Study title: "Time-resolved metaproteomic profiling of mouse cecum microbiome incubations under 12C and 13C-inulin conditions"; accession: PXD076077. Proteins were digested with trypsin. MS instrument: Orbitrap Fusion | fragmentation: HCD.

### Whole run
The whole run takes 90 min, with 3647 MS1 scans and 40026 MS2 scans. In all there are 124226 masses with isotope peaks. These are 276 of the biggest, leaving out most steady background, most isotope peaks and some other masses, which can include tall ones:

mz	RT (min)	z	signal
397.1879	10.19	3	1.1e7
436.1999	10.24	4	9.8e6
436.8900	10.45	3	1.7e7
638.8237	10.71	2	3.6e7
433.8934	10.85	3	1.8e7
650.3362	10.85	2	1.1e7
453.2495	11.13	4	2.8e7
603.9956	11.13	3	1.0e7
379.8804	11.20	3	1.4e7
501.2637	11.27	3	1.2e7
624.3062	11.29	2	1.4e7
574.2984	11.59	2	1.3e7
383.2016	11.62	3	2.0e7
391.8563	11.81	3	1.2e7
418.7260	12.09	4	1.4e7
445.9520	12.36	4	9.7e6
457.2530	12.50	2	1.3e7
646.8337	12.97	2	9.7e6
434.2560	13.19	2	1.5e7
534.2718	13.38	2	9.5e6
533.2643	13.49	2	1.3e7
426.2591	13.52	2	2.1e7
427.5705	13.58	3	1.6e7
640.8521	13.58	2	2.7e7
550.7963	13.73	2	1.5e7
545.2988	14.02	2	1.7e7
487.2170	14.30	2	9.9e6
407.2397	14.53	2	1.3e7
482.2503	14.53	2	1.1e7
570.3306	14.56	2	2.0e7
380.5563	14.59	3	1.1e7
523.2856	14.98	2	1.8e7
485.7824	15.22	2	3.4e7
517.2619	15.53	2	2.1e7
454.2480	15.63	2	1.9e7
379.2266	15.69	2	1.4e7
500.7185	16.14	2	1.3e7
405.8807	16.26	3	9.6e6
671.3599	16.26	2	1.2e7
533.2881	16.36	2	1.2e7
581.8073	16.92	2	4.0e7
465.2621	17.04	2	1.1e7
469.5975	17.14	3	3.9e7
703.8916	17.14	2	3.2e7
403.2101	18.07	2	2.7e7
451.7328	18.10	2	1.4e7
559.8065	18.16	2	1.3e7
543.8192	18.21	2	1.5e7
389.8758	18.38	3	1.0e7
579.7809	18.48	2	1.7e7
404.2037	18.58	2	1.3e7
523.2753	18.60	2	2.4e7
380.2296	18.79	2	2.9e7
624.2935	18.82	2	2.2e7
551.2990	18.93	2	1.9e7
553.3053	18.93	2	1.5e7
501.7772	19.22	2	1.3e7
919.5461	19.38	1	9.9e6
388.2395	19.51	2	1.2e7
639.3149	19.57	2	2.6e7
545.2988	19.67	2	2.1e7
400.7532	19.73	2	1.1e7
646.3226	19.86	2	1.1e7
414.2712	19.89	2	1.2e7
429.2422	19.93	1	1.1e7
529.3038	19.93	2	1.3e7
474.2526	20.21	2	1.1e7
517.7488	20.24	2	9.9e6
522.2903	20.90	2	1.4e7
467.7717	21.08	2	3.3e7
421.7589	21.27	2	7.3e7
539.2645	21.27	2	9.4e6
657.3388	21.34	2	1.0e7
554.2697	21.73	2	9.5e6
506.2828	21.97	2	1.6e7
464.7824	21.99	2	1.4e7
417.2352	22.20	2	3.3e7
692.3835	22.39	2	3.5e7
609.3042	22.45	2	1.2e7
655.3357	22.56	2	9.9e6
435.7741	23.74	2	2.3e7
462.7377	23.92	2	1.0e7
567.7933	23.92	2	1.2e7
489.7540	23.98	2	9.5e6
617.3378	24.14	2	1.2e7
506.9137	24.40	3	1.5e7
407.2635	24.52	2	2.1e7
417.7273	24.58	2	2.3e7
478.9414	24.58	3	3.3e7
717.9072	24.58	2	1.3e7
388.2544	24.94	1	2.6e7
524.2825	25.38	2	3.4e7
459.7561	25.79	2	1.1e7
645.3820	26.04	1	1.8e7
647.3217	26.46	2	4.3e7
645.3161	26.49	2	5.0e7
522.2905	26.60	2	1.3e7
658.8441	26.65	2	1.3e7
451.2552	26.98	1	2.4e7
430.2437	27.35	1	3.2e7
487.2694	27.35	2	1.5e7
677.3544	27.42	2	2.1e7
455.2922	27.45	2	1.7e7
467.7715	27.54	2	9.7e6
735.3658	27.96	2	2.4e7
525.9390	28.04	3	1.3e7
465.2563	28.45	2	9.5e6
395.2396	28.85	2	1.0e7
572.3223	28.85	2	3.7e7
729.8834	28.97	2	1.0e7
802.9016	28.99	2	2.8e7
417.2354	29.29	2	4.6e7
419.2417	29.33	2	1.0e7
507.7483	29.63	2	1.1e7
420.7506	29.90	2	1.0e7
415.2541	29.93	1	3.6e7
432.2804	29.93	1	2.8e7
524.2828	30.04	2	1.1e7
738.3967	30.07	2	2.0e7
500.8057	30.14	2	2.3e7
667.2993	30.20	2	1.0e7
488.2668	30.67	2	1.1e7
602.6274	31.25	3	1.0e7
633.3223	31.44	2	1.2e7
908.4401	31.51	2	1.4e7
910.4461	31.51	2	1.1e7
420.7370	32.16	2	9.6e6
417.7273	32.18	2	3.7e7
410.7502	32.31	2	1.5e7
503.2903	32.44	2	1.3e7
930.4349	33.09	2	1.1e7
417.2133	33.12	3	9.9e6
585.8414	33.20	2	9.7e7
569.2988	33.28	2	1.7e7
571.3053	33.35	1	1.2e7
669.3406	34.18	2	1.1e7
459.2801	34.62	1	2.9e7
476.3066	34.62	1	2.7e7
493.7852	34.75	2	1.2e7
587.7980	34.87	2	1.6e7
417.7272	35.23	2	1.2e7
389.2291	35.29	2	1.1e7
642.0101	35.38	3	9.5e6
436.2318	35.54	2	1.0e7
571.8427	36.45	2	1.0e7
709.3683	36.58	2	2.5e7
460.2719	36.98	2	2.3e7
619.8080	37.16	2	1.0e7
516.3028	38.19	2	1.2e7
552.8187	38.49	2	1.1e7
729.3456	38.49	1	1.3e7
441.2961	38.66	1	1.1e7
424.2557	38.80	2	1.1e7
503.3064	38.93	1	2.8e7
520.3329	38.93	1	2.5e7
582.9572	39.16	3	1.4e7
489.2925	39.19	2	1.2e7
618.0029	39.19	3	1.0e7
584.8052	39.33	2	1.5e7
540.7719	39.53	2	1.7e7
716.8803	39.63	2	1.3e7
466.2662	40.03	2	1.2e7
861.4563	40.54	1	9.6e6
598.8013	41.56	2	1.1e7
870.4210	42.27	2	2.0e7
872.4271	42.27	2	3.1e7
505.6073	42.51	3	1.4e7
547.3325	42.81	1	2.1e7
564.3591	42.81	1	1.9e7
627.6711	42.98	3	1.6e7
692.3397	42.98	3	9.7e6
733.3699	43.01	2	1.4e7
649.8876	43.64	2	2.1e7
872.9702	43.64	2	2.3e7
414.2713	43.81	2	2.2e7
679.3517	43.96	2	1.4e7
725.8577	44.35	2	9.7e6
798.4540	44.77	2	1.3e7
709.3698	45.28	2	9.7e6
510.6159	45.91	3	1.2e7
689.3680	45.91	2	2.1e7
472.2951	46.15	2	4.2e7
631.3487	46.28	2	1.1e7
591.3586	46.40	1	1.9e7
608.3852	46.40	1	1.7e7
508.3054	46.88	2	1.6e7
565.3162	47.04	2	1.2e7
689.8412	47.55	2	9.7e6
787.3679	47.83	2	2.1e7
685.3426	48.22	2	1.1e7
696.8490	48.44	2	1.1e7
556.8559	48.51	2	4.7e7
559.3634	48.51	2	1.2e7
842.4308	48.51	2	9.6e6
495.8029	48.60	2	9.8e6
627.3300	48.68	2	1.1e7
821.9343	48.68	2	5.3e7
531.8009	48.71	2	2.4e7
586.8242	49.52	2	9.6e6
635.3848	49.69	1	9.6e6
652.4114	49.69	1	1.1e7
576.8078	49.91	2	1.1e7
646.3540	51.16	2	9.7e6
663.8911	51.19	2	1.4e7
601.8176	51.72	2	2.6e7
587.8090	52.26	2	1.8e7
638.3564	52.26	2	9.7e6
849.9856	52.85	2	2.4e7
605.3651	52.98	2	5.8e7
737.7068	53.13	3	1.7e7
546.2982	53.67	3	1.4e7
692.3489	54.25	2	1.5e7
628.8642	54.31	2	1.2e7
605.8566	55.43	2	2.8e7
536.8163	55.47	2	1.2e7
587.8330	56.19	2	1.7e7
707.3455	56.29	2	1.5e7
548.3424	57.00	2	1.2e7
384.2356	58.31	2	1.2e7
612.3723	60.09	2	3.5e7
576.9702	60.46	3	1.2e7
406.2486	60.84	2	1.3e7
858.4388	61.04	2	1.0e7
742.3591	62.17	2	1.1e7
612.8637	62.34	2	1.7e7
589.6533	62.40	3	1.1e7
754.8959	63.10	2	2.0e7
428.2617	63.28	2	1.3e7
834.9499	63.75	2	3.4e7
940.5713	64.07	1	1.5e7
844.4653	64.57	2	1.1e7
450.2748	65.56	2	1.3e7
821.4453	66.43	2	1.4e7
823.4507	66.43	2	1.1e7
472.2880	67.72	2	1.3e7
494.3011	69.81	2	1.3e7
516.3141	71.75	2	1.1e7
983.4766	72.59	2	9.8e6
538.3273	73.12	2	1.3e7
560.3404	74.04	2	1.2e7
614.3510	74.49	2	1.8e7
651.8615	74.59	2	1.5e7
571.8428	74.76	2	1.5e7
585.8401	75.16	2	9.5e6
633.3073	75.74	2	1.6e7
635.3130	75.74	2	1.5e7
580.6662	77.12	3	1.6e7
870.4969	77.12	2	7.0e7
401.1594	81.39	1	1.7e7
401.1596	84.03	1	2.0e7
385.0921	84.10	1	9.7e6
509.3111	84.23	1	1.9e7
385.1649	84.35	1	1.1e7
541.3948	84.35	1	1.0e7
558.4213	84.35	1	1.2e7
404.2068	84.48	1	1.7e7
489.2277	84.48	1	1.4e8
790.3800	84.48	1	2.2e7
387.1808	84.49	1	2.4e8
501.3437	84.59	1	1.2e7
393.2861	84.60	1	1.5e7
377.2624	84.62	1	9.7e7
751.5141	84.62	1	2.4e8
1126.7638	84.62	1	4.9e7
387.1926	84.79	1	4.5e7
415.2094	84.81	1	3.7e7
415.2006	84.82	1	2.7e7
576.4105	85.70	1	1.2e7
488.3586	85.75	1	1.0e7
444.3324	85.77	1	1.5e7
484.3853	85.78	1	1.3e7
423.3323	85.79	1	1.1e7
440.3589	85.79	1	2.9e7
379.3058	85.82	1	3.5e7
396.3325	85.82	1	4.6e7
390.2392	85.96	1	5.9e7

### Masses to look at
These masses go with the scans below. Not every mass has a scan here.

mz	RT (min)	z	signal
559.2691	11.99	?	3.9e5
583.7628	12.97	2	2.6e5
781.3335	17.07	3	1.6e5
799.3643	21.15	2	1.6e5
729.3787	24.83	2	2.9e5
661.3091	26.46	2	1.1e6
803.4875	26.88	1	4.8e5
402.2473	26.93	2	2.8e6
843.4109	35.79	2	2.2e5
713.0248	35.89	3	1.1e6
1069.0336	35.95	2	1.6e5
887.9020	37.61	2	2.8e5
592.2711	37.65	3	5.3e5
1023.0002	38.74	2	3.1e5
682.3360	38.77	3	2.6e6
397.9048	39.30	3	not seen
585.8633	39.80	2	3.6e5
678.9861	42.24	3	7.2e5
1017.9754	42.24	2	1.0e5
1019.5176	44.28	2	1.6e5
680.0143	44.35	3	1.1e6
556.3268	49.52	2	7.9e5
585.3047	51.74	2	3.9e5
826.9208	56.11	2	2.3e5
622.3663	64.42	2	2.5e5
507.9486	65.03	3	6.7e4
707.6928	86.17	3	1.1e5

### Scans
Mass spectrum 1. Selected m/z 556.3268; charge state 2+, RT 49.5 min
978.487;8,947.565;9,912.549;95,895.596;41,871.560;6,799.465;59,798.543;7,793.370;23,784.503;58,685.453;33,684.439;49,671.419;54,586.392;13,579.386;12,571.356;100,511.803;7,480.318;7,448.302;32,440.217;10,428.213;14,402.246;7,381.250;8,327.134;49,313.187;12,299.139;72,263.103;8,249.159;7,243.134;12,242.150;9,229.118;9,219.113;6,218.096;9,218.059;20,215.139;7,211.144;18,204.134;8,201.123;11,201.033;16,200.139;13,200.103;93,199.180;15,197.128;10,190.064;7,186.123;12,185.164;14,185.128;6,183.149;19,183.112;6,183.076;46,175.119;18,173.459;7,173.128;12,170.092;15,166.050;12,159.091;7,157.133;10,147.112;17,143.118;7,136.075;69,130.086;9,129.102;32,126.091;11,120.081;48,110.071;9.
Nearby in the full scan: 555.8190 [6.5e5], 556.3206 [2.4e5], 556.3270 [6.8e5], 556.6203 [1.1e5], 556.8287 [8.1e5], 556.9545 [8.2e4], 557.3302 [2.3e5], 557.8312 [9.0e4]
Explained peaks: y5 571.356 | y8 912.549 | b2 200.103 | y7 799.465 | y6 684.439 | b2-NH3 183.076 | y1 175.119 | b4 428.213 | b3 313.187 | y9-H2O++ 511.803
Putative peptide: AQLDIPSIVR
ID confidence: 99%
Further peaks fit a co-eluting peptide: YYIVGLQVR (2+), giving b2 327.134 | y3 402.246 | b3 440.217 | y6 671.419 | y7 784.503 | y8 947.565

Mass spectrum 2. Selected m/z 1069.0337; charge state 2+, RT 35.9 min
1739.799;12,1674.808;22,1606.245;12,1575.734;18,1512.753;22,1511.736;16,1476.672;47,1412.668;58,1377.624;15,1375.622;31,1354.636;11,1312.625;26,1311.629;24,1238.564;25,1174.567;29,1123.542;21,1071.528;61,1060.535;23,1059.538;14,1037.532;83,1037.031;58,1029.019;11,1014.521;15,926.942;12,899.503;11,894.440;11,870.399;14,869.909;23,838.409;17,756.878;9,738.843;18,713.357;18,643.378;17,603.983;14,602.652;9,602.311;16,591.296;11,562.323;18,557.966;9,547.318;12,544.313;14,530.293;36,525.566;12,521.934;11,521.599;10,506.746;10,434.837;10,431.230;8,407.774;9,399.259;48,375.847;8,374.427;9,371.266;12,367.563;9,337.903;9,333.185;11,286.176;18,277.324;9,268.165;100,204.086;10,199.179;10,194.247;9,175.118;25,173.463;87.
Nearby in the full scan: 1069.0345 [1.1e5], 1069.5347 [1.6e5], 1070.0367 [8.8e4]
Explained peaks: b3-H2O 268.165 | precursor-CH4SO++ 13C 1037.532 | precursor-CH4SO++ 1037.031 | y13-CH4SO 1412.668 | b4 399.259 | y13 1476.672 | y5-NH3 530.293 | y12 1375.622 | y11-CH4SO 1174.567 | y12-CH4SO 13C 1312.625 | y11 1238.564 | y1 175.118 | y12-CH4SO 1311.629 | y15++ 869.909 | precursor-NH3++ 1060.535 | y15-CH4SO 1674.808 | y10 1123.542 | y13++ 738.843 | b3 286.176 | y14 1575.734 | b5 562.323 | b13-H2O++ 713.357 | b6-H2O 643.378 | y14-CH4SO 1511.736 | b9 1014.521 | y10-CH4SO 1059.538 | b5-H2O 544.313 | y5 547.318 | a4 371.266 | y8 894.440 | b8 899.503 | y3 333.185
Putative peptide: ATIIYVTHDQTEAM(+15.99)TLGTR
ID confidence: 99%

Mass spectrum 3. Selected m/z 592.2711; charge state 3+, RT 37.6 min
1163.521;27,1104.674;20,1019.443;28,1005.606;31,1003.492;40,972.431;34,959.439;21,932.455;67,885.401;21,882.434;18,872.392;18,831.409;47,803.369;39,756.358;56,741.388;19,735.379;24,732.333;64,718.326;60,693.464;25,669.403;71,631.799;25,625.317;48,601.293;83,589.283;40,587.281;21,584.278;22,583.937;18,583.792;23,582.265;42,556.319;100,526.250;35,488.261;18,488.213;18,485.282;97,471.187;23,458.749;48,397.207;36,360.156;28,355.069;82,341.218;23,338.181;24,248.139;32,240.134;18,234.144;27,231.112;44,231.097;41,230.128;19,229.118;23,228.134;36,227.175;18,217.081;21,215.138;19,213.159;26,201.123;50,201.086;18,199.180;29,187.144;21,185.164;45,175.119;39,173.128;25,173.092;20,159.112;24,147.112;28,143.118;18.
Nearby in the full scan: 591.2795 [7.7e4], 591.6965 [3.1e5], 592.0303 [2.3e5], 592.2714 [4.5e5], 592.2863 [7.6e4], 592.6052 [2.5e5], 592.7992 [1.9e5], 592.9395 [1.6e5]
Explained peaks: b5 601.293 | b6 732.333 | y6 756.358 | y5 625.317 | b7 803.369 | y3 397.207 | y4 526.250 | y8 972.431 | y1 147.112 | int(EMV) 360.156 | b9 1019.443 | y2 234.144 | y7 885.401 | b8-H2O 872.392
Putative peptide: IRDTDMASEMVEYSK
ID confidence: 99%

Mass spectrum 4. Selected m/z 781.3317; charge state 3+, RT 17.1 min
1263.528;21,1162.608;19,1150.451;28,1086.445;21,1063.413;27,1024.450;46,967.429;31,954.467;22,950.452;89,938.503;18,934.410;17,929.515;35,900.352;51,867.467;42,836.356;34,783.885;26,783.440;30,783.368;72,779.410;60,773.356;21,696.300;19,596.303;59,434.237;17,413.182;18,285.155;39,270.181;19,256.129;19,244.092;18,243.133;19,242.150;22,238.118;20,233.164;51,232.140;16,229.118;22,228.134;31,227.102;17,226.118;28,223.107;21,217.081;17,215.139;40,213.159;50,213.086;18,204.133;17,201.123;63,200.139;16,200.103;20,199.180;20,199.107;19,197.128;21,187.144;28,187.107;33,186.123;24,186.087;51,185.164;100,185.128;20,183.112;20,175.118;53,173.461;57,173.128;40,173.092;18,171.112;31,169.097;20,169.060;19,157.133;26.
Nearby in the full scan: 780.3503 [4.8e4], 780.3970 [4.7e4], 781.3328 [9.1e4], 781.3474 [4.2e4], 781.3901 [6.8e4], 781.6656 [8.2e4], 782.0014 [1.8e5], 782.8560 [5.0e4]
Explained peaks: none made
Putative peptide: no reliable match

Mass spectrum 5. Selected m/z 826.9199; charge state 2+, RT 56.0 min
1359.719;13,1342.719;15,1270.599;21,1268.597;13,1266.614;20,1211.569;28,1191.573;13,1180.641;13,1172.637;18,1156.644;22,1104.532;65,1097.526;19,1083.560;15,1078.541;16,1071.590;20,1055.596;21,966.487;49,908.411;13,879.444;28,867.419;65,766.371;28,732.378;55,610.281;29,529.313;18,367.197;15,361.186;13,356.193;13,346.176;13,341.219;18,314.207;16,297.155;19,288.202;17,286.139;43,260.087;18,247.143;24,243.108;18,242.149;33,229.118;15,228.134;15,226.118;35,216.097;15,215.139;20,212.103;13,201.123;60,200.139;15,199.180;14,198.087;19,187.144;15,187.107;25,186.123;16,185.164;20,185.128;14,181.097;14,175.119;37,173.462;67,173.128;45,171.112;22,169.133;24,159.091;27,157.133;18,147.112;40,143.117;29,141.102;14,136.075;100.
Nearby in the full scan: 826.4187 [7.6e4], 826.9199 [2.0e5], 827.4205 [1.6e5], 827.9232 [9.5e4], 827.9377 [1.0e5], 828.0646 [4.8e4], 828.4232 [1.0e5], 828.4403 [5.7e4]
Explained peaks: y7 732.378 | b3 286.139 | y1 175.119 | a2 143.117 | y8 879.444 | b2 171.112 | y12 1266.614 | y10 1078.541 | b4-H2O 367.197
Putative peptide: GIDVSTAQFPFAGNAR with an M+2 precursor
ID confidence: 85%

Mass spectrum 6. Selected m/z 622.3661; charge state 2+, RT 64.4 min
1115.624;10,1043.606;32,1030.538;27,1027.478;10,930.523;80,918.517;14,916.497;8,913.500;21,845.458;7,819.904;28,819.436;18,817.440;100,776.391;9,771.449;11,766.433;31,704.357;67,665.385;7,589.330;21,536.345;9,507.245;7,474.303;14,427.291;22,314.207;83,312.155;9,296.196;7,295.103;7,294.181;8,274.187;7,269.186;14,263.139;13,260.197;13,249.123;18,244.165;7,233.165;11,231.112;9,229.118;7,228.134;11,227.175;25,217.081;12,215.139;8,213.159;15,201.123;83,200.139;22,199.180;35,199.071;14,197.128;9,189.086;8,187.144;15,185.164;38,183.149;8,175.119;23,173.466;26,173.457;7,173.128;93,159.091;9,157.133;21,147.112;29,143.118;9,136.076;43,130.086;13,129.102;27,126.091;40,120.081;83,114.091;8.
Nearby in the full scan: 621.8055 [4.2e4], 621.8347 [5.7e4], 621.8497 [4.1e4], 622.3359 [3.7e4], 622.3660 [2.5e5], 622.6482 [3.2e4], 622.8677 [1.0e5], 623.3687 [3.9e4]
Explained peaks: y7 817.440 | a2 173.128 | b2 201.123 | b3 314.207 | y8 930.523 | y6 704.357 | int(IV-CO) 185.164 | int(LL-CO) 199.180 | y9 1043.606 | int(LL) 227.175 | y1 175.119 | b4 427.291 | y8-NH3 913.500 | y5 589.330 | int(IV) 213.159 | y4 474.303 | b3-H2O 296.196 | int(ID) 229.118 | y2 274.187
Putative peptide: SLLLIDDSIVR
ID confidence: 99%

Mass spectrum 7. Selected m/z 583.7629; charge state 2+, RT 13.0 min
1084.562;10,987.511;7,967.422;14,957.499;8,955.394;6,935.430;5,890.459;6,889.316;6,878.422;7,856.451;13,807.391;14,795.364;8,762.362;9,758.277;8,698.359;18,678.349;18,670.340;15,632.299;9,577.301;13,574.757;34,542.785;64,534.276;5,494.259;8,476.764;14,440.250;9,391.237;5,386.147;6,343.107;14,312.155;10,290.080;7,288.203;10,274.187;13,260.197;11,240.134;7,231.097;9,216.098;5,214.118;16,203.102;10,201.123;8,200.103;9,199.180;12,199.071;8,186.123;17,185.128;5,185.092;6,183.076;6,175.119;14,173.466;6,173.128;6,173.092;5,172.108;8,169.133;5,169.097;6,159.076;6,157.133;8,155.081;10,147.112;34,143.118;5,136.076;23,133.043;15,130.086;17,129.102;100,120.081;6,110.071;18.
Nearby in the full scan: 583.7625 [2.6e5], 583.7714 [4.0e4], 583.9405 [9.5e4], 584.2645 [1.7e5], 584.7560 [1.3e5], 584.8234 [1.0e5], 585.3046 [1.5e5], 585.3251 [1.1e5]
Explained peaks: y1-H2O 129.102 | precursor-H2O++ 574.757 | y1 147.112 | y6 678.349 | y1-NH3 130.086 | imm. C(cam) 133.043 | b3-NH3 343.107 | y7 807.391 | y8 967.422 | y5 577.301 | y2 260.197 | b2 200.103 | a2 172.108 | b7-H2O 758.277 | b8-H2O 889.316 | b2-NH3 183.076 | y3 391.237
Putative peptide: QAC(+57.02)ETGEMIK
ID confidence: 99%

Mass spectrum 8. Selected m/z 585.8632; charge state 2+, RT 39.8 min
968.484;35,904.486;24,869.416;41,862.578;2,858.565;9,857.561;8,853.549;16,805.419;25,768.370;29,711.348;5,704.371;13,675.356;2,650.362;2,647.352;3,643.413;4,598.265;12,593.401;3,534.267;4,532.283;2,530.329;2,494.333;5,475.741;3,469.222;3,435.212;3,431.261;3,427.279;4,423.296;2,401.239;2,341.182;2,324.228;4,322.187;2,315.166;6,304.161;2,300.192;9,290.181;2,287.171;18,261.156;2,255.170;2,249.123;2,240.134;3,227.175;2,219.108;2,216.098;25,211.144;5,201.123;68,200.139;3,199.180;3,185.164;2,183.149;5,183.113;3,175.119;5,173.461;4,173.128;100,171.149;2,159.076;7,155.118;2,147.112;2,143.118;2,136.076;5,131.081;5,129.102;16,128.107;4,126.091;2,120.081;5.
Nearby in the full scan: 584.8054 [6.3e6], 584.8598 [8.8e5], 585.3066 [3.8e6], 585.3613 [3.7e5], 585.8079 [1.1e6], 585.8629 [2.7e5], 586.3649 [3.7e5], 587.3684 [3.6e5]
Explained peaks: b3 216.098 | a4 287.171 | y1-H2O 129.102 | y8 853.549 | b2 159.076 | b4 315.166 | a2 131.081 | y6 643.413 | y8++ 427.279 | y4 431.261 | y2 261.156 | y1 147.112 | y5 530.329
Putative peptide: SAGVPIIVAVNK with an M+3 precursor
ID confidence: 90%

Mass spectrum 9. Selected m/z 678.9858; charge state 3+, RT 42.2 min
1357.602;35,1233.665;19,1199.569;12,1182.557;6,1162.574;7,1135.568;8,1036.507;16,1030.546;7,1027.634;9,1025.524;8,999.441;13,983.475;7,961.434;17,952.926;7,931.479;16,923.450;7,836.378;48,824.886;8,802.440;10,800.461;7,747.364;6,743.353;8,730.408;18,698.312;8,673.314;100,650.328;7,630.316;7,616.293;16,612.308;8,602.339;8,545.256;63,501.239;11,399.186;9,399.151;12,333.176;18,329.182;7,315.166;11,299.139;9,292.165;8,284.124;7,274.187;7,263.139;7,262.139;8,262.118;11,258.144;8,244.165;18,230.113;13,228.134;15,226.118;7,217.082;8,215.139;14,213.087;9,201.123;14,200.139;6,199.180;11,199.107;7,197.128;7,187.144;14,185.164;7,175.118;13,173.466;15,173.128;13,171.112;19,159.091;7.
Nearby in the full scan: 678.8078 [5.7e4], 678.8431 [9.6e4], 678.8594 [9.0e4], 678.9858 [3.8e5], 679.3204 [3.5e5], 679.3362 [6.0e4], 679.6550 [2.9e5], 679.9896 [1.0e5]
Explained peaks: y7 673.314 | y5 545.256 | y8 836.378 | y12 1357.602 | b2 171.112 | y3 333.176 | a3 244.165 | y17++ 961.434 | y6 616.293 | b9 1036.507 | y9 999.441 | int(PDAD) 399.151 | b10 1199.569 | int(FN) 262.118 | y3-H2O 315.166 | int(PD) 213.087 | int(YK) 292.165 | y14++ 824.886 | y2 262.139 | int(TD) 217.082 | y13++ 743.353 | int(APD) 284.124 | int(GAP) 226.118 | y17-NH3++ 952.926
Putative peptide: LGTDYKPFNYYGAPDADK
ID confidence: 99%

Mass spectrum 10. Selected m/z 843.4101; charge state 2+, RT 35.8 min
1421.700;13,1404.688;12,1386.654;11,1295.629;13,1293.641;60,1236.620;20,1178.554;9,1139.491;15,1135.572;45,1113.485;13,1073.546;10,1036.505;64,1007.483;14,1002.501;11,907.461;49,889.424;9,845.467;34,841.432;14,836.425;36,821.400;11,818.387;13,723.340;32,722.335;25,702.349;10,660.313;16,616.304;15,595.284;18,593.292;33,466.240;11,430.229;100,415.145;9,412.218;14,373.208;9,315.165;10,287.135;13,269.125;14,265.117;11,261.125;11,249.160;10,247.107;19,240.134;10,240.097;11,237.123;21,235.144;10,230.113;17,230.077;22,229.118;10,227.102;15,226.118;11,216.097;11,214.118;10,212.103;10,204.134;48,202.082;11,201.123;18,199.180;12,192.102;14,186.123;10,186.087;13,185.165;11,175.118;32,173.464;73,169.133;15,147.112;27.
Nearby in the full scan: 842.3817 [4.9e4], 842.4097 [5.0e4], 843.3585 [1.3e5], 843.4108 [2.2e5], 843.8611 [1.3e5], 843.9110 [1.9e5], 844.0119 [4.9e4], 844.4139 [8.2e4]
Explained peaks: y8 1036.505 | y11 1293.641 | y7 907.461 | y9 1135.572 | y6 836.425 | y5 723.340 | y1 175.118 | a2 237.123 | y10 1236.620 | b2-H2O 247.107 | y4 595.284 | int(TQG-H2O) 269.125 | y12 1421.700 | int(TQG) 287.135 | b2 265.117 | y3 466.240 | y12-H2O++ 702.349
Putative peptide: YTQGTVEALQEQYR
ID confidence: 99%

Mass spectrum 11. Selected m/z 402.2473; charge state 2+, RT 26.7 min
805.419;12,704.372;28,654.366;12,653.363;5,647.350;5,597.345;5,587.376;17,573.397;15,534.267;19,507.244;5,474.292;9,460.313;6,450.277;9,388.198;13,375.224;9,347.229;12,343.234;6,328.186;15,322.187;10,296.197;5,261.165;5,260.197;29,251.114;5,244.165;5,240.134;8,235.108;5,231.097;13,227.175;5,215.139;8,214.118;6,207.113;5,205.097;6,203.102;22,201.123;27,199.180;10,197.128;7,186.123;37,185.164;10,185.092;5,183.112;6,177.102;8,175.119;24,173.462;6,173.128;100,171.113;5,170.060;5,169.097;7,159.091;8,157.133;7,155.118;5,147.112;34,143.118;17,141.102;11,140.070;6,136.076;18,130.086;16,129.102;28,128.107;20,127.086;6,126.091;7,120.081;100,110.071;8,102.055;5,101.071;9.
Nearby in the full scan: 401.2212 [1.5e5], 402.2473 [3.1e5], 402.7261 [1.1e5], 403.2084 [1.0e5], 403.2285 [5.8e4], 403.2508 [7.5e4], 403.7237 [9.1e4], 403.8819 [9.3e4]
Explained peaks: y1 147.112 | y2 260.197 | y1-H2O 129.102 | a2 203.102 | y1-NH3 130.086 | y5 573.397 | b2 231.097 | y3 347.229 | y4 460.313 | imm. E 102.055
Putative peptide: TELISIK
ID confidence: 95%

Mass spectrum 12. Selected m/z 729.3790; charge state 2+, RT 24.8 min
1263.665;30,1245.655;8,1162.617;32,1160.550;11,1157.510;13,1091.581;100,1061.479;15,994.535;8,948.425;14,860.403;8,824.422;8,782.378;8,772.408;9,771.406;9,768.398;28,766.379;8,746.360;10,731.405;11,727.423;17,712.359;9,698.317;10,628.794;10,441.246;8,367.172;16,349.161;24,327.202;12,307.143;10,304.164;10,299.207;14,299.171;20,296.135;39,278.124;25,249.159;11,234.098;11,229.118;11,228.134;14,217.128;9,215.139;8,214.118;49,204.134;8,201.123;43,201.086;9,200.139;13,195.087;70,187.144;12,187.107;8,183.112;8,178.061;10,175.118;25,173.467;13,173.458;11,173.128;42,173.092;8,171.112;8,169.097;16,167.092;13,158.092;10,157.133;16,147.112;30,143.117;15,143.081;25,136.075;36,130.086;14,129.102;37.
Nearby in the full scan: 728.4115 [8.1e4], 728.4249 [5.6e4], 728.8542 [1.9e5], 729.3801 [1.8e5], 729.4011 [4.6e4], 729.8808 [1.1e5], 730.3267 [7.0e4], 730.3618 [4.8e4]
Explained peaks: y10 1091.581 | b2 195.087 | b3 296.135 | imm. Y 136.075 | y11 1162.617 | y12 1263.665 | y1 175.118 | b3-H2O 278.124 | b4-H2O 349.161 | int(LAN) 299.171 | b4 367.172 | a2 167.092 | y1-NH3 158.092 | y7 824.422 | y12-H2O 1245.655 | y9 994.535
Putative peptide: GHTAPGLYSTLANR
ID confidence: 90%

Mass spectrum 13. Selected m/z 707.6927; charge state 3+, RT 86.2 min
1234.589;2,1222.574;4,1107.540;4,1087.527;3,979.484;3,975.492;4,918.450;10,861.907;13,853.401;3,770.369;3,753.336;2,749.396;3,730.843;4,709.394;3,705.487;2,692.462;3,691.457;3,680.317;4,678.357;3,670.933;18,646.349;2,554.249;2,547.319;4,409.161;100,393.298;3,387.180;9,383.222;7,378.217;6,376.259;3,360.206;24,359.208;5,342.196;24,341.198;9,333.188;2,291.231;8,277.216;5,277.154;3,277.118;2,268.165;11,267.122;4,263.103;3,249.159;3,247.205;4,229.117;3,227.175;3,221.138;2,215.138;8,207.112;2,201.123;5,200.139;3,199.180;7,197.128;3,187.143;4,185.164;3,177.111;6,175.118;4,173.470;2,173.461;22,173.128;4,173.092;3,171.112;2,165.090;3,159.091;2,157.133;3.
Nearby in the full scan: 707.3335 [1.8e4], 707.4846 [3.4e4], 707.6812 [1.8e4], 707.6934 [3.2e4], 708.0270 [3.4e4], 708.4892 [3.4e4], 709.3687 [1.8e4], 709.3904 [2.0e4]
Against scan 2, the neutral mass is about 16.00 Da lighter. Shared peaks include scan 2's y1, y3 and y5. Moved by the same mass, divided by the ion's charge: scan 2's y10 to 1107.540, y11 to 1222.574, y13++ to 730.843, y15++ to 861.907.
Explained peaks: y15++ 861.907 | b3-H2O 268.165 | y16++ 918.450 | y11 1222.574 | y1 175.118 | y5 547.319 | y12++ 680.317 | y13++ 730.843 | y10 1107.540 | y6 678.357 | y7 749.396 | y9 979.484 | b2 173.092 | y15-NH3++ 853.401 | y3 333.188
Putative peptide: ATIIYVTHDQTEAMTLGTR
ID confidence: 99%

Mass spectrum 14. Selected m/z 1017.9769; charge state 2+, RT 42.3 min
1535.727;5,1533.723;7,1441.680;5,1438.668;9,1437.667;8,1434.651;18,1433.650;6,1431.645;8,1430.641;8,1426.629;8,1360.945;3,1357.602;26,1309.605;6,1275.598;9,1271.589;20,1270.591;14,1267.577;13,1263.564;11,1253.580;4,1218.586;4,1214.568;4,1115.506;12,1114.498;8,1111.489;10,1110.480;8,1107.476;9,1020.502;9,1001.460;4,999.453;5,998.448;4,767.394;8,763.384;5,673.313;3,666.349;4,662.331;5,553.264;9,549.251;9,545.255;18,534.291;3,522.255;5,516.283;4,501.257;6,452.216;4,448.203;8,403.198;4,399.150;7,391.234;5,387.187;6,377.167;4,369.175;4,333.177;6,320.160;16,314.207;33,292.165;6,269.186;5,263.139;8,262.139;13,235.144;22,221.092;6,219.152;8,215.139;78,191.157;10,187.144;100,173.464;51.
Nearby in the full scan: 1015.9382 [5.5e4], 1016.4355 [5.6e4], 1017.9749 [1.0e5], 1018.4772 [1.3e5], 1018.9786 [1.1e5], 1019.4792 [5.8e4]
Same neutral mass as scan 9, in a different charge state and at about the same time. Recurring here: that scan's y2, y3, y5, y7 and y12.
Explained peaks: y12 1357.602 | y5 545.255 | y2 262.139 | y4 448.203 | y3 333.177 | b4 387.187 | b4-H2O 369.175 | y7 673.313
Putative peptide: LGTDYKPFNYYGAPDADK
ID confidence: 90%

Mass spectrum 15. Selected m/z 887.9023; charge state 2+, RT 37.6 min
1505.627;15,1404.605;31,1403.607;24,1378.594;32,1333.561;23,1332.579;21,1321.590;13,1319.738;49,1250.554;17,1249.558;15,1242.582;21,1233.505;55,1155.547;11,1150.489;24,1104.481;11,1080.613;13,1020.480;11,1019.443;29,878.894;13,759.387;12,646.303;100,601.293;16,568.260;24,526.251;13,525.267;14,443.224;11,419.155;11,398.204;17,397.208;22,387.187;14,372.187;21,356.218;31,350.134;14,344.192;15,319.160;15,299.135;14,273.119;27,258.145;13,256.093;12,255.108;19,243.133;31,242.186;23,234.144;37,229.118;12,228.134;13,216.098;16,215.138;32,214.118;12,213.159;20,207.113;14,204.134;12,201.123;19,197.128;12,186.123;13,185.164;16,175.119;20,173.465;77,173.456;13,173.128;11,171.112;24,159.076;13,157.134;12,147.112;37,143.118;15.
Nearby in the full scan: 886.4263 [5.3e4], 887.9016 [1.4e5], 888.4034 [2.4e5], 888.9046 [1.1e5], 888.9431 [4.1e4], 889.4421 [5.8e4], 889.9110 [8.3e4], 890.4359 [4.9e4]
The same neutral mass as scan 3, at another charge and at about the same time. Recurring here: scan 3's b5, b9, y1, y2, y3 and y4.
Explained peaks: y1 147.112 | y2 234.144 | b12 1378.594 | b9 1019.443 | b10 1150.489 | y3 397.208 | b11 13C 1250.554 | b5 601.293 | b11 1249.558 | y13 1505.627 | precursor-H2O++ 878.894 | y4 526.251
Putative peptide: IRDTDMASEMVEYSK
ID confidence: 99%

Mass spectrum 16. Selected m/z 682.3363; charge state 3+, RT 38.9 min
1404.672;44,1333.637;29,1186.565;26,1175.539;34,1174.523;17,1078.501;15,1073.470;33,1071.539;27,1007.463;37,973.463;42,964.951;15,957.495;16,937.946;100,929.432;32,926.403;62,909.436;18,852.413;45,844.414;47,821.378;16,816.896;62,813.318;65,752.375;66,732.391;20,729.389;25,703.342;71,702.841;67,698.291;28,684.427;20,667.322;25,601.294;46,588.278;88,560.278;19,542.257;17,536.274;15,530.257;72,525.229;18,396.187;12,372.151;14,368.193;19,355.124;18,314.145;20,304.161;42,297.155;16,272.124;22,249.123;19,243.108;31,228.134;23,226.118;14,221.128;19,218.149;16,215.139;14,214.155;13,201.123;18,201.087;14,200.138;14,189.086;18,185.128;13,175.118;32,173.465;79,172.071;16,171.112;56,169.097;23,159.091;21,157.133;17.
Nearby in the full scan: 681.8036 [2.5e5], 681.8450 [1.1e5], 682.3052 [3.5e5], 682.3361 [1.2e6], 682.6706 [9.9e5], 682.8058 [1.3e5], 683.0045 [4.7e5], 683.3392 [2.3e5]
Explained peaks: y17++ 937.946 | y4 530.257 | y12++ 13C 703.342 | y12++ 702.841 | y13++ 752.375 | y14++ 816.896 | b2 171.112 | y7 844.414 | y5 601.294 | y15++ 852.413 | y12 1404.672 | y18++ 973.463 | y2 304.161 | y1 175.118 | y17-NH3++ 929.432 | int(AGN) 243.108 | y11 1333.637 | y9 1071.539 | y10 1186.565 | y6 729.389 | y11++ 667.322 | int(AP) 169.097 | b3 228.134 | int(AGNA) 314.145 | y16++ 909.436 | b6-NH3 525.229 | b6 542.257 | y8 957.495 | int(GN) 172.071 | y9++ 536.274 | y18-NH3++ 964.951 | int(AE) 201.087 | int(GNAE) 372.151 | a3 200.138 | b5-NH3 396.187
Putative peptide: VAGNAEVAFDNIDKAPEER
ID confidence: 99%

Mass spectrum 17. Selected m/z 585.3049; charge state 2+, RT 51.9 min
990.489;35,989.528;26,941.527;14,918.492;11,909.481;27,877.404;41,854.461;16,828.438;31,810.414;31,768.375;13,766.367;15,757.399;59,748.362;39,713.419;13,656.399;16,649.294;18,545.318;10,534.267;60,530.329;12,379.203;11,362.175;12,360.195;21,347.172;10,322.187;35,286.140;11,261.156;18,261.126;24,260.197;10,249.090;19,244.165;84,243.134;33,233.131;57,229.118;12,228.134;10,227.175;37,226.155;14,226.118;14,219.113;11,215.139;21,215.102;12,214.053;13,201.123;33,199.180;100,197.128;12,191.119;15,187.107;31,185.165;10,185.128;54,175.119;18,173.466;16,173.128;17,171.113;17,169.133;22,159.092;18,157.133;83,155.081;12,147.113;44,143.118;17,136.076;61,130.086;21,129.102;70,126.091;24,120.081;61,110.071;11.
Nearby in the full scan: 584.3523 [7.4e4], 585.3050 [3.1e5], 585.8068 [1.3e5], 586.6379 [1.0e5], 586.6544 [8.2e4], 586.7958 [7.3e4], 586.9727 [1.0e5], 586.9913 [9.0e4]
Explained peaks: y1-H2O 129.102 | imm. Y 136.076 | a2 233.131 | y1 147.113 | y6 810.414 | y7 909.481 | b2 261.126 | y1-NH3 130.086 | b3 360.195 | imm. W 159.092 | b2-CH4SO 197.128 | y2 260.197
Putative peptide: M(+15.99)LVSYNWLK
ID confidence: 99%

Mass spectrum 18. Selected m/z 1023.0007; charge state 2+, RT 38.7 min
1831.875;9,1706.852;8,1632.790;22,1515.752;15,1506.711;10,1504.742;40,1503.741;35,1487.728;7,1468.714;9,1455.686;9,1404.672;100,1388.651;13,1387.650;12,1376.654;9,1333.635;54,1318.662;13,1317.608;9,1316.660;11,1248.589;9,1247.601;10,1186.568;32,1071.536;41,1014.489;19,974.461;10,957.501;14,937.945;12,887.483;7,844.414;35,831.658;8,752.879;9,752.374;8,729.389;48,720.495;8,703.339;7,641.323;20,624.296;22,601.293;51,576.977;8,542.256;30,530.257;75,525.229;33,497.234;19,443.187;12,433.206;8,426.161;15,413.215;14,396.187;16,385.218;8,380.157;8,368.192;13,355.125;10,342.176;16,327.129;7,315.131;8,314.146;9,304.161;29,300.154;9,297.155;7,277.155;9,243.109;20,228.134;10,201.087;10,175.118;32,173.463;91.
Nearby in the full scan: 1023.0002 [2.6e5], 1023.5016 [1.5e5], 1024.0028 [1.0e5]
Same neutral mass as scan 16, at another charge and at about the same time. Shared peaks include scan 16's y7, y8, y9, y10, y11, y12, y13++ and y17++.
Explained peaks: y12 1404.672 | y4 530.257 | y11 1333.635 | y5 601.293 | y6 729.389 | y9 1071.536 | y13 13C 1504.742 | y7 844.414 | y13 1503.741 | b6-NH3 525.229 | y1 175.118 | y10 1186.568 | b6 542.256 | y2 304.161 | y14 1632.790 | b7-NH3 624.296 | b7 641.323 | int(AGN) 243.109 | precursor-NH3++ 1014.489 | b4 342.176 | b5-NH3 396.187 | b15 1515.752 | y8 957.501 | b5 413.215 | y12-NH3 13C 1388.651 | y17++ 937.945 | y12-NH3 1387.650 | b3 228.134 | int(AE) 201.087 | b10 974.461 | int(AEV) 300.154 | int(AGNA) 314.146 | y13++ 13C 752.879 | y3 433.206 | y13++ 752.374 | int(NAE) 315.131 | a5 385.218
Putative peptide: VAGNAEVAFDNIDKAPEER
ID confidence: 99%

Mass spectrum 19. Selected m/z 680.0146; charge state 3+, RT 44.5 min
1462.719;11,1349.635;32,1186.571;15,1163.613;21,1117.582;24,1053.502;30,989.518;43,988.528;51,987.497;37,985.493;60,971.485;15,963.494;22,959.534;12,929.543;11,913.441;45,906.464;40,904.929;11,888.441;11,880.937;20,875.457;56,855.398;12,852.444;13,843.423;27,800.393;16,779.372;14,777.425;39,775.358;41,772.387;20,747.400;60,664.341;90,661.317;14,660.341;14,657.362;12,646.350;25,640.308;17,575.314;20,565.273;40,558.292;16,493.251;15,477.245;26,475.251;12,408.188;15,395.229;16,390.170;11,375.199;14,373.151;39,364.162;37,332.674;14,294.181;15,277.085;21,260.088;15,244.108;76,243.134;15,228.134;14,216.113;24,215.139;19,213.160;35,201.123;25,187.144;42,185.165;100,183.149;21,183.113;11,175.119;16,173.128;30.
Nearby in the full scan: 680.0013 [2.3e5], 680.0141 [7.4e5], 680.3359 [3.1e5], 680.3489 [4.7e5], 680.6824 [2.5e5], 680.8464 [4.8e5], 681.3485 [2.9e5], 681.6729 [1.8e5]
Explained peaks: a2 185.165 | y15++ 913.441 | int(PEH) 364.162 | b2 213.160 | y11 1349.635 | y7 843.423 | int(PEHI) 477.245 | y6 772.387 | int(PEHIY) 640.308 | y3 395.229 | y13++ 800.393 | y4 558.292 | y2 294.181 | y8 971.485 | y10 1186.571 | y5 657.362 | y15-NH3++ 904.929 | y12 1462.719
Putative peptide: IVPEHIYSQQADVYTFK
ID confidence: 99%

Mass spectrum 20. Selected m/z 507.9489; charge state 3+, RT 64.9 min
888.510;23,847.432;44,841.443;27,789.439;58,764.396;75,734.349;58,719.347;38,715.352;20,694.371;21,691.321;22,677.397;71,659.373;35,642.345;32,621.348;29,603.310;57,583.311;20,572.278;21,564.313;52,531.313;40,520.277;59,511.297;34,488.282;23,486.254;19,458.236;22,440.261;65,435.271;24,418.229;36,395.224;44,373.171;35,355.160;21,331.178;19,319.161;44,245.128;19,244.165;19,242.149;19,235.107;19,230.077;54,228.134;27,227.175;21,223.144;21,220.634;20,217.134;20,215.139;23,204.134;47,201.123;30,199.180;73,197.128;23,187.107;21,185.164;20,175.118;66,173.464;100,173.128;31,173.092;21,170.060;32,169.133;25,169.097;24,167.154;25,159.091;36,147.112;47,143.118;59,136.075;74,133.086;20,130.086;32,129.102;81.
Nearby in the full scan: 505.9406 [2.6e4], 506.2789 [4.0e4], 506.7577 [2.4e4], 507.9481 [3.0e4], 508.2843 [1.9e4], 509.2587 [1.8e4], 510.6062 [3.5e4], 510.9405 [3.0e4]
Explained peaks: y1-H2O 129.102 | b6 764.396 | imm. Y 136.075 | b4 520.277 | y2 204.134 | y1 147.112 | y3 319.161 | y5 531.313 | y4 418.229 | y6 659.373 | y6-NH3 642.345 | y1-NH3 130.086 | y2-NH3 187.107
Putative peptide: KYDLPFVQLVN(+0.98)GK
ID confidence: 99%

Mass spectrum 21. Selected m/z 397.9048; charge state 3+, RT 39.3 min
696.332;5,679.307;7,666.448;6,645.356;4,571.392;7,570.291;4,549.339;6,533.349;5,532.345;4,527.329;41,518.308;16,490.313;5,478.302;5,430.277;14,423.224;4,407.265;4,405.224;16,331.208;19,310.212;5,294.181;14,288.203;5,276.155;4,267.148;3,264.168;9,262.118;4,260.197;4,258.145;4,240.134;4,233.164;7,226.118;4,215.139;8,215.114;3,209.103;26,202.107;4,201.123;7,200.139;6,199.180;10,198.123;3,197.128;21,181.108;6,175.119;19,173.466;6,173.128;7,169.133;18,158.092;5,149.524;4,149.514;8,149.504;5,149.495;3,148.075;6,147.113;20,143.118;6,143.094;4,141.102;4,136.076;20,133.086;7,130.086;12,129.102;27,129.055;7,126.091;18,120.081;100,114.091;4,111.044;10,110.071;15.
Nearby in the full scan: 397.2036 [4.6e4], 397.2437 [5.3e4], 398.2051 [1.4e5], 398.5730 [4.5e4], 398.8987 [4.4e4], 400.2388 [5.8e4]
Explained peaks: imm. F 120.081 | y5 527.329 | b2 209.103 | int(PV) 197.128 | y1 175.119 | y3 331.208 | int(PV-CO) 169.133 | b4 405.224 | b5 518.308 | imm. H 110.071 | y4 430.277 | y5++ 264.168 | a2 181.108 | int(PVL) 310.212 | y1-NH3 158.092 | a5 490.313 | y2-NH3 215.114
Putative peptide: HAPVLFPVVGR
ID confidence: 99%

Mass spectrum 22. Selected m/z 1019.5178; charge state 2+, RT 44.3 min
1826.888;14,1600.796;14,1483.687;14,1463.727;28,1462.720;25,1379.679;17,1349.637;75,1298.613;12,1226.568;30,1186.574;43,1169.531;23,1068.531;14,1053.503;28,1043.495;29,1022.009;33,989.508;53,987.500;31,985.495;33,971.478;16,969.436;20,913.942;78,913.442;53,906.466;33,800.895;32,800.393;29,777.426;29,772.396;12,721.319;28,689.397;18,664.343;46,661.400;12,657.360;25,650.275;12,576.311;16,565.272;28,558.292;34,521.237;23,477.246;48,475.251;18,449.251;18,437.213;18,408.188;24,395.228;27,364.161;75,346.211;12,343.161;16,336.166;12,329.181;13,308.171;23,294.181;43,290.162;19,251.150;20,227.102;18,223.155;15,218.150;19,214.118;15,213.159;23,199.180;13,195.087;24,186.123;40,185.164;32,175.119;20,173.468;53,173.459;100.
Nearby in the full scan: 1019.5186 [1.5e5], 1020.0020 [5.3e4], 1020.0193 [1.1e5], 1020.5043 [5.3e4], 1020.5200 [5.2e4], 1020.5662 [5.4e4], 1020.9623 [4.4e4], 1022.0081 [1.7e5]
The same neutral mass as scan 19, in a different charge state and at about the same time. Shared peaks include that scan's y4, y5, y8, y10, y11, y12, y13++ and y15++.
Explained peaks: y15++ 13C 913.942 | y11 1349.637 | int(PEH) 364.161 | y15++ 913.442 | int(PEHI) 477.246 | y2 294.181 | y10 1186.574 | y4 558.292 | y13++ 13C 800.895 | a2 185.164 | y13++ 800.393 | b13-NH3 1463.727 | y3 395.228 | y5 657.360 | y12 1462.720 | b2 213.159 | b6 689.397 | y8 971.478 | b5 576.311 | a6 661.400
Putative peptide: IVPEHIYSQQADVYTFK
ID confidence: 99%
Further peaks fit a co-eluting peptide: HGLEQVIEM(+15.99)PLNADEQAK (2+), giving b2 195.087 | y2 218.150 | b3 308.171 | y3 346.211 | b4 437.213 | y4 475.251 | b5 565.272 | b6 664.343 | b7 777.426 | b8 906.466 | y9 985.495 | b9 1053.503

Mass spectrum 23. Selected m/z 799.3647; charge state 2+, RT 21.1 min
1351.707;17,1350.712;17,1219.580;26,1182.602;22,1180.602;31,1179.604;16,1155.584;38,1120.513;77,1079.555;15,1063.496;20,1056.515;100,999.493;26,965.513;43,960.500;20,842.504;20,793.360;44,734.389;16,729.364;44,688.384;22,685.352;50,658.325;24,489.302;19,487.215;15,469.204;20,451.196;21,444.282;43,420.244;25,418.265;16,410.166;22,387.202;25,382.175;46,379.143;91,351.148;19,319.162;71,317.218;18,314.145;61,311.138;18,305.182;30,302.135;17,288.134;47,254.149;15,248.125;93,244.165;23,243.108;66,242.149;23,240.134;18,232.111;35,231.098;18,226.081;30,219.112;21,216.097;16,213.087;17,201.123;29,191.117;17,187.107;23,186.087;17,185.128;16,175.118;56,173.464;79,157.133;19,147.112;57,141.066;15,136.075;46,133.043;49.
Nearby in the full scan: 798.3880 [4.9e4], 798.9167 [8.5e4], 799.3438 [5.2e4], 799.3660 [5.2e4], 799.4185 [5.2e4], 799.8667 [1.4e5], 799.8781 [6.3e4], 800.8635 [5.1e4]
Explained peaks: y12-CH4SO 1056.515 | b3 379.143 | y12 1120.513 | y1 175.118 | imm. C(cam) 133.043 | y8 793.360 | y8-CH4SO 729.364 | y13-CH4SO 1155.584 | y13 1219.580 | y11-CH4SO 999.493 | y7-CH4SO 658.325 | b2 219.112 | y11 1063.496 | a3 351.148 | a2 191.117
Putative peptide: FAC(+57.02)VGGNVATNAGGM(+15.99)R
ID confidence: 90%

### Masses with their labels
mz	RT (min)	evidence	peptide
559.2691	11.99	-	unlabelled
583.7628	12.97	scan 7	QAC(+57.02)ETGEMIK
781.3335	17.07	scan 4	unlabelled
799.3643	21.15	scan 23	FAC(+57.02)VGGNVATNAGGM(+15.99)R
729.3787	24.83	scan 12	GHTAPGLYSTLANR
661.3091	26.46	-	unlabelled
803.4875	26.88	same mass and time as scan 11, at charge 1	TELISIK
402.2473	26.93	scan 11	TELISIK
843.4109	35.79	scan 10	YTQGTVEALQEQYR
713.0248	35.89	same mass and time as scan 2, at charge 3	ATIIYVTHDQTEAM(+15.99)TLGTR
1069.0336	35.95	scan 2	ATIIYVTHDQTEAM(+15.99)TLGTR
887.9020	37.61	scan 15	IRDTDMASEMVEYSK
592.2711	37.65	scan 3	IRDTDMASEMVEYSK
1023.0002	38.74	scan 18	VAGNAEVAFDNIDKAPEER
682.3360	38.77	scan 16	VAGNAEVAFDNIDKAPEER
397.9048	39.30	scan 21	HAPVLFPVVGR
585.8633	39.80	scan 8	SAGVPIIVAVNK with an M+3 precursor
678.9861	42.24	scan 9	LGTDYKPFNYYGAPDADK
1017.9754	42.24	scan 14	LGTDYKPFNYYGAPDADK
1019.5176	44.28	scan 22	IVPEHIYSQQADVYTFK
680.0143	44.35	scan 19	IVPEHIYSQQADVYTFK
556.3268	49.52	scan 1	AQLDIPSIVR
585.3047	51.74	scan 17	M(+15.99)LVSYNWLK
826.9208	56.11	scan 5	GIDVSTAQFPFAGNAR with an M+2 precursor
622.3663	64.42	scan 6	SLLLIDDSIVR
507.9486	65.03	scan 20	KYDLPFVQLVN(+0.98)GK
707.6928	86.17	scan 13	ATIIYVTHDQTEAMTLGTR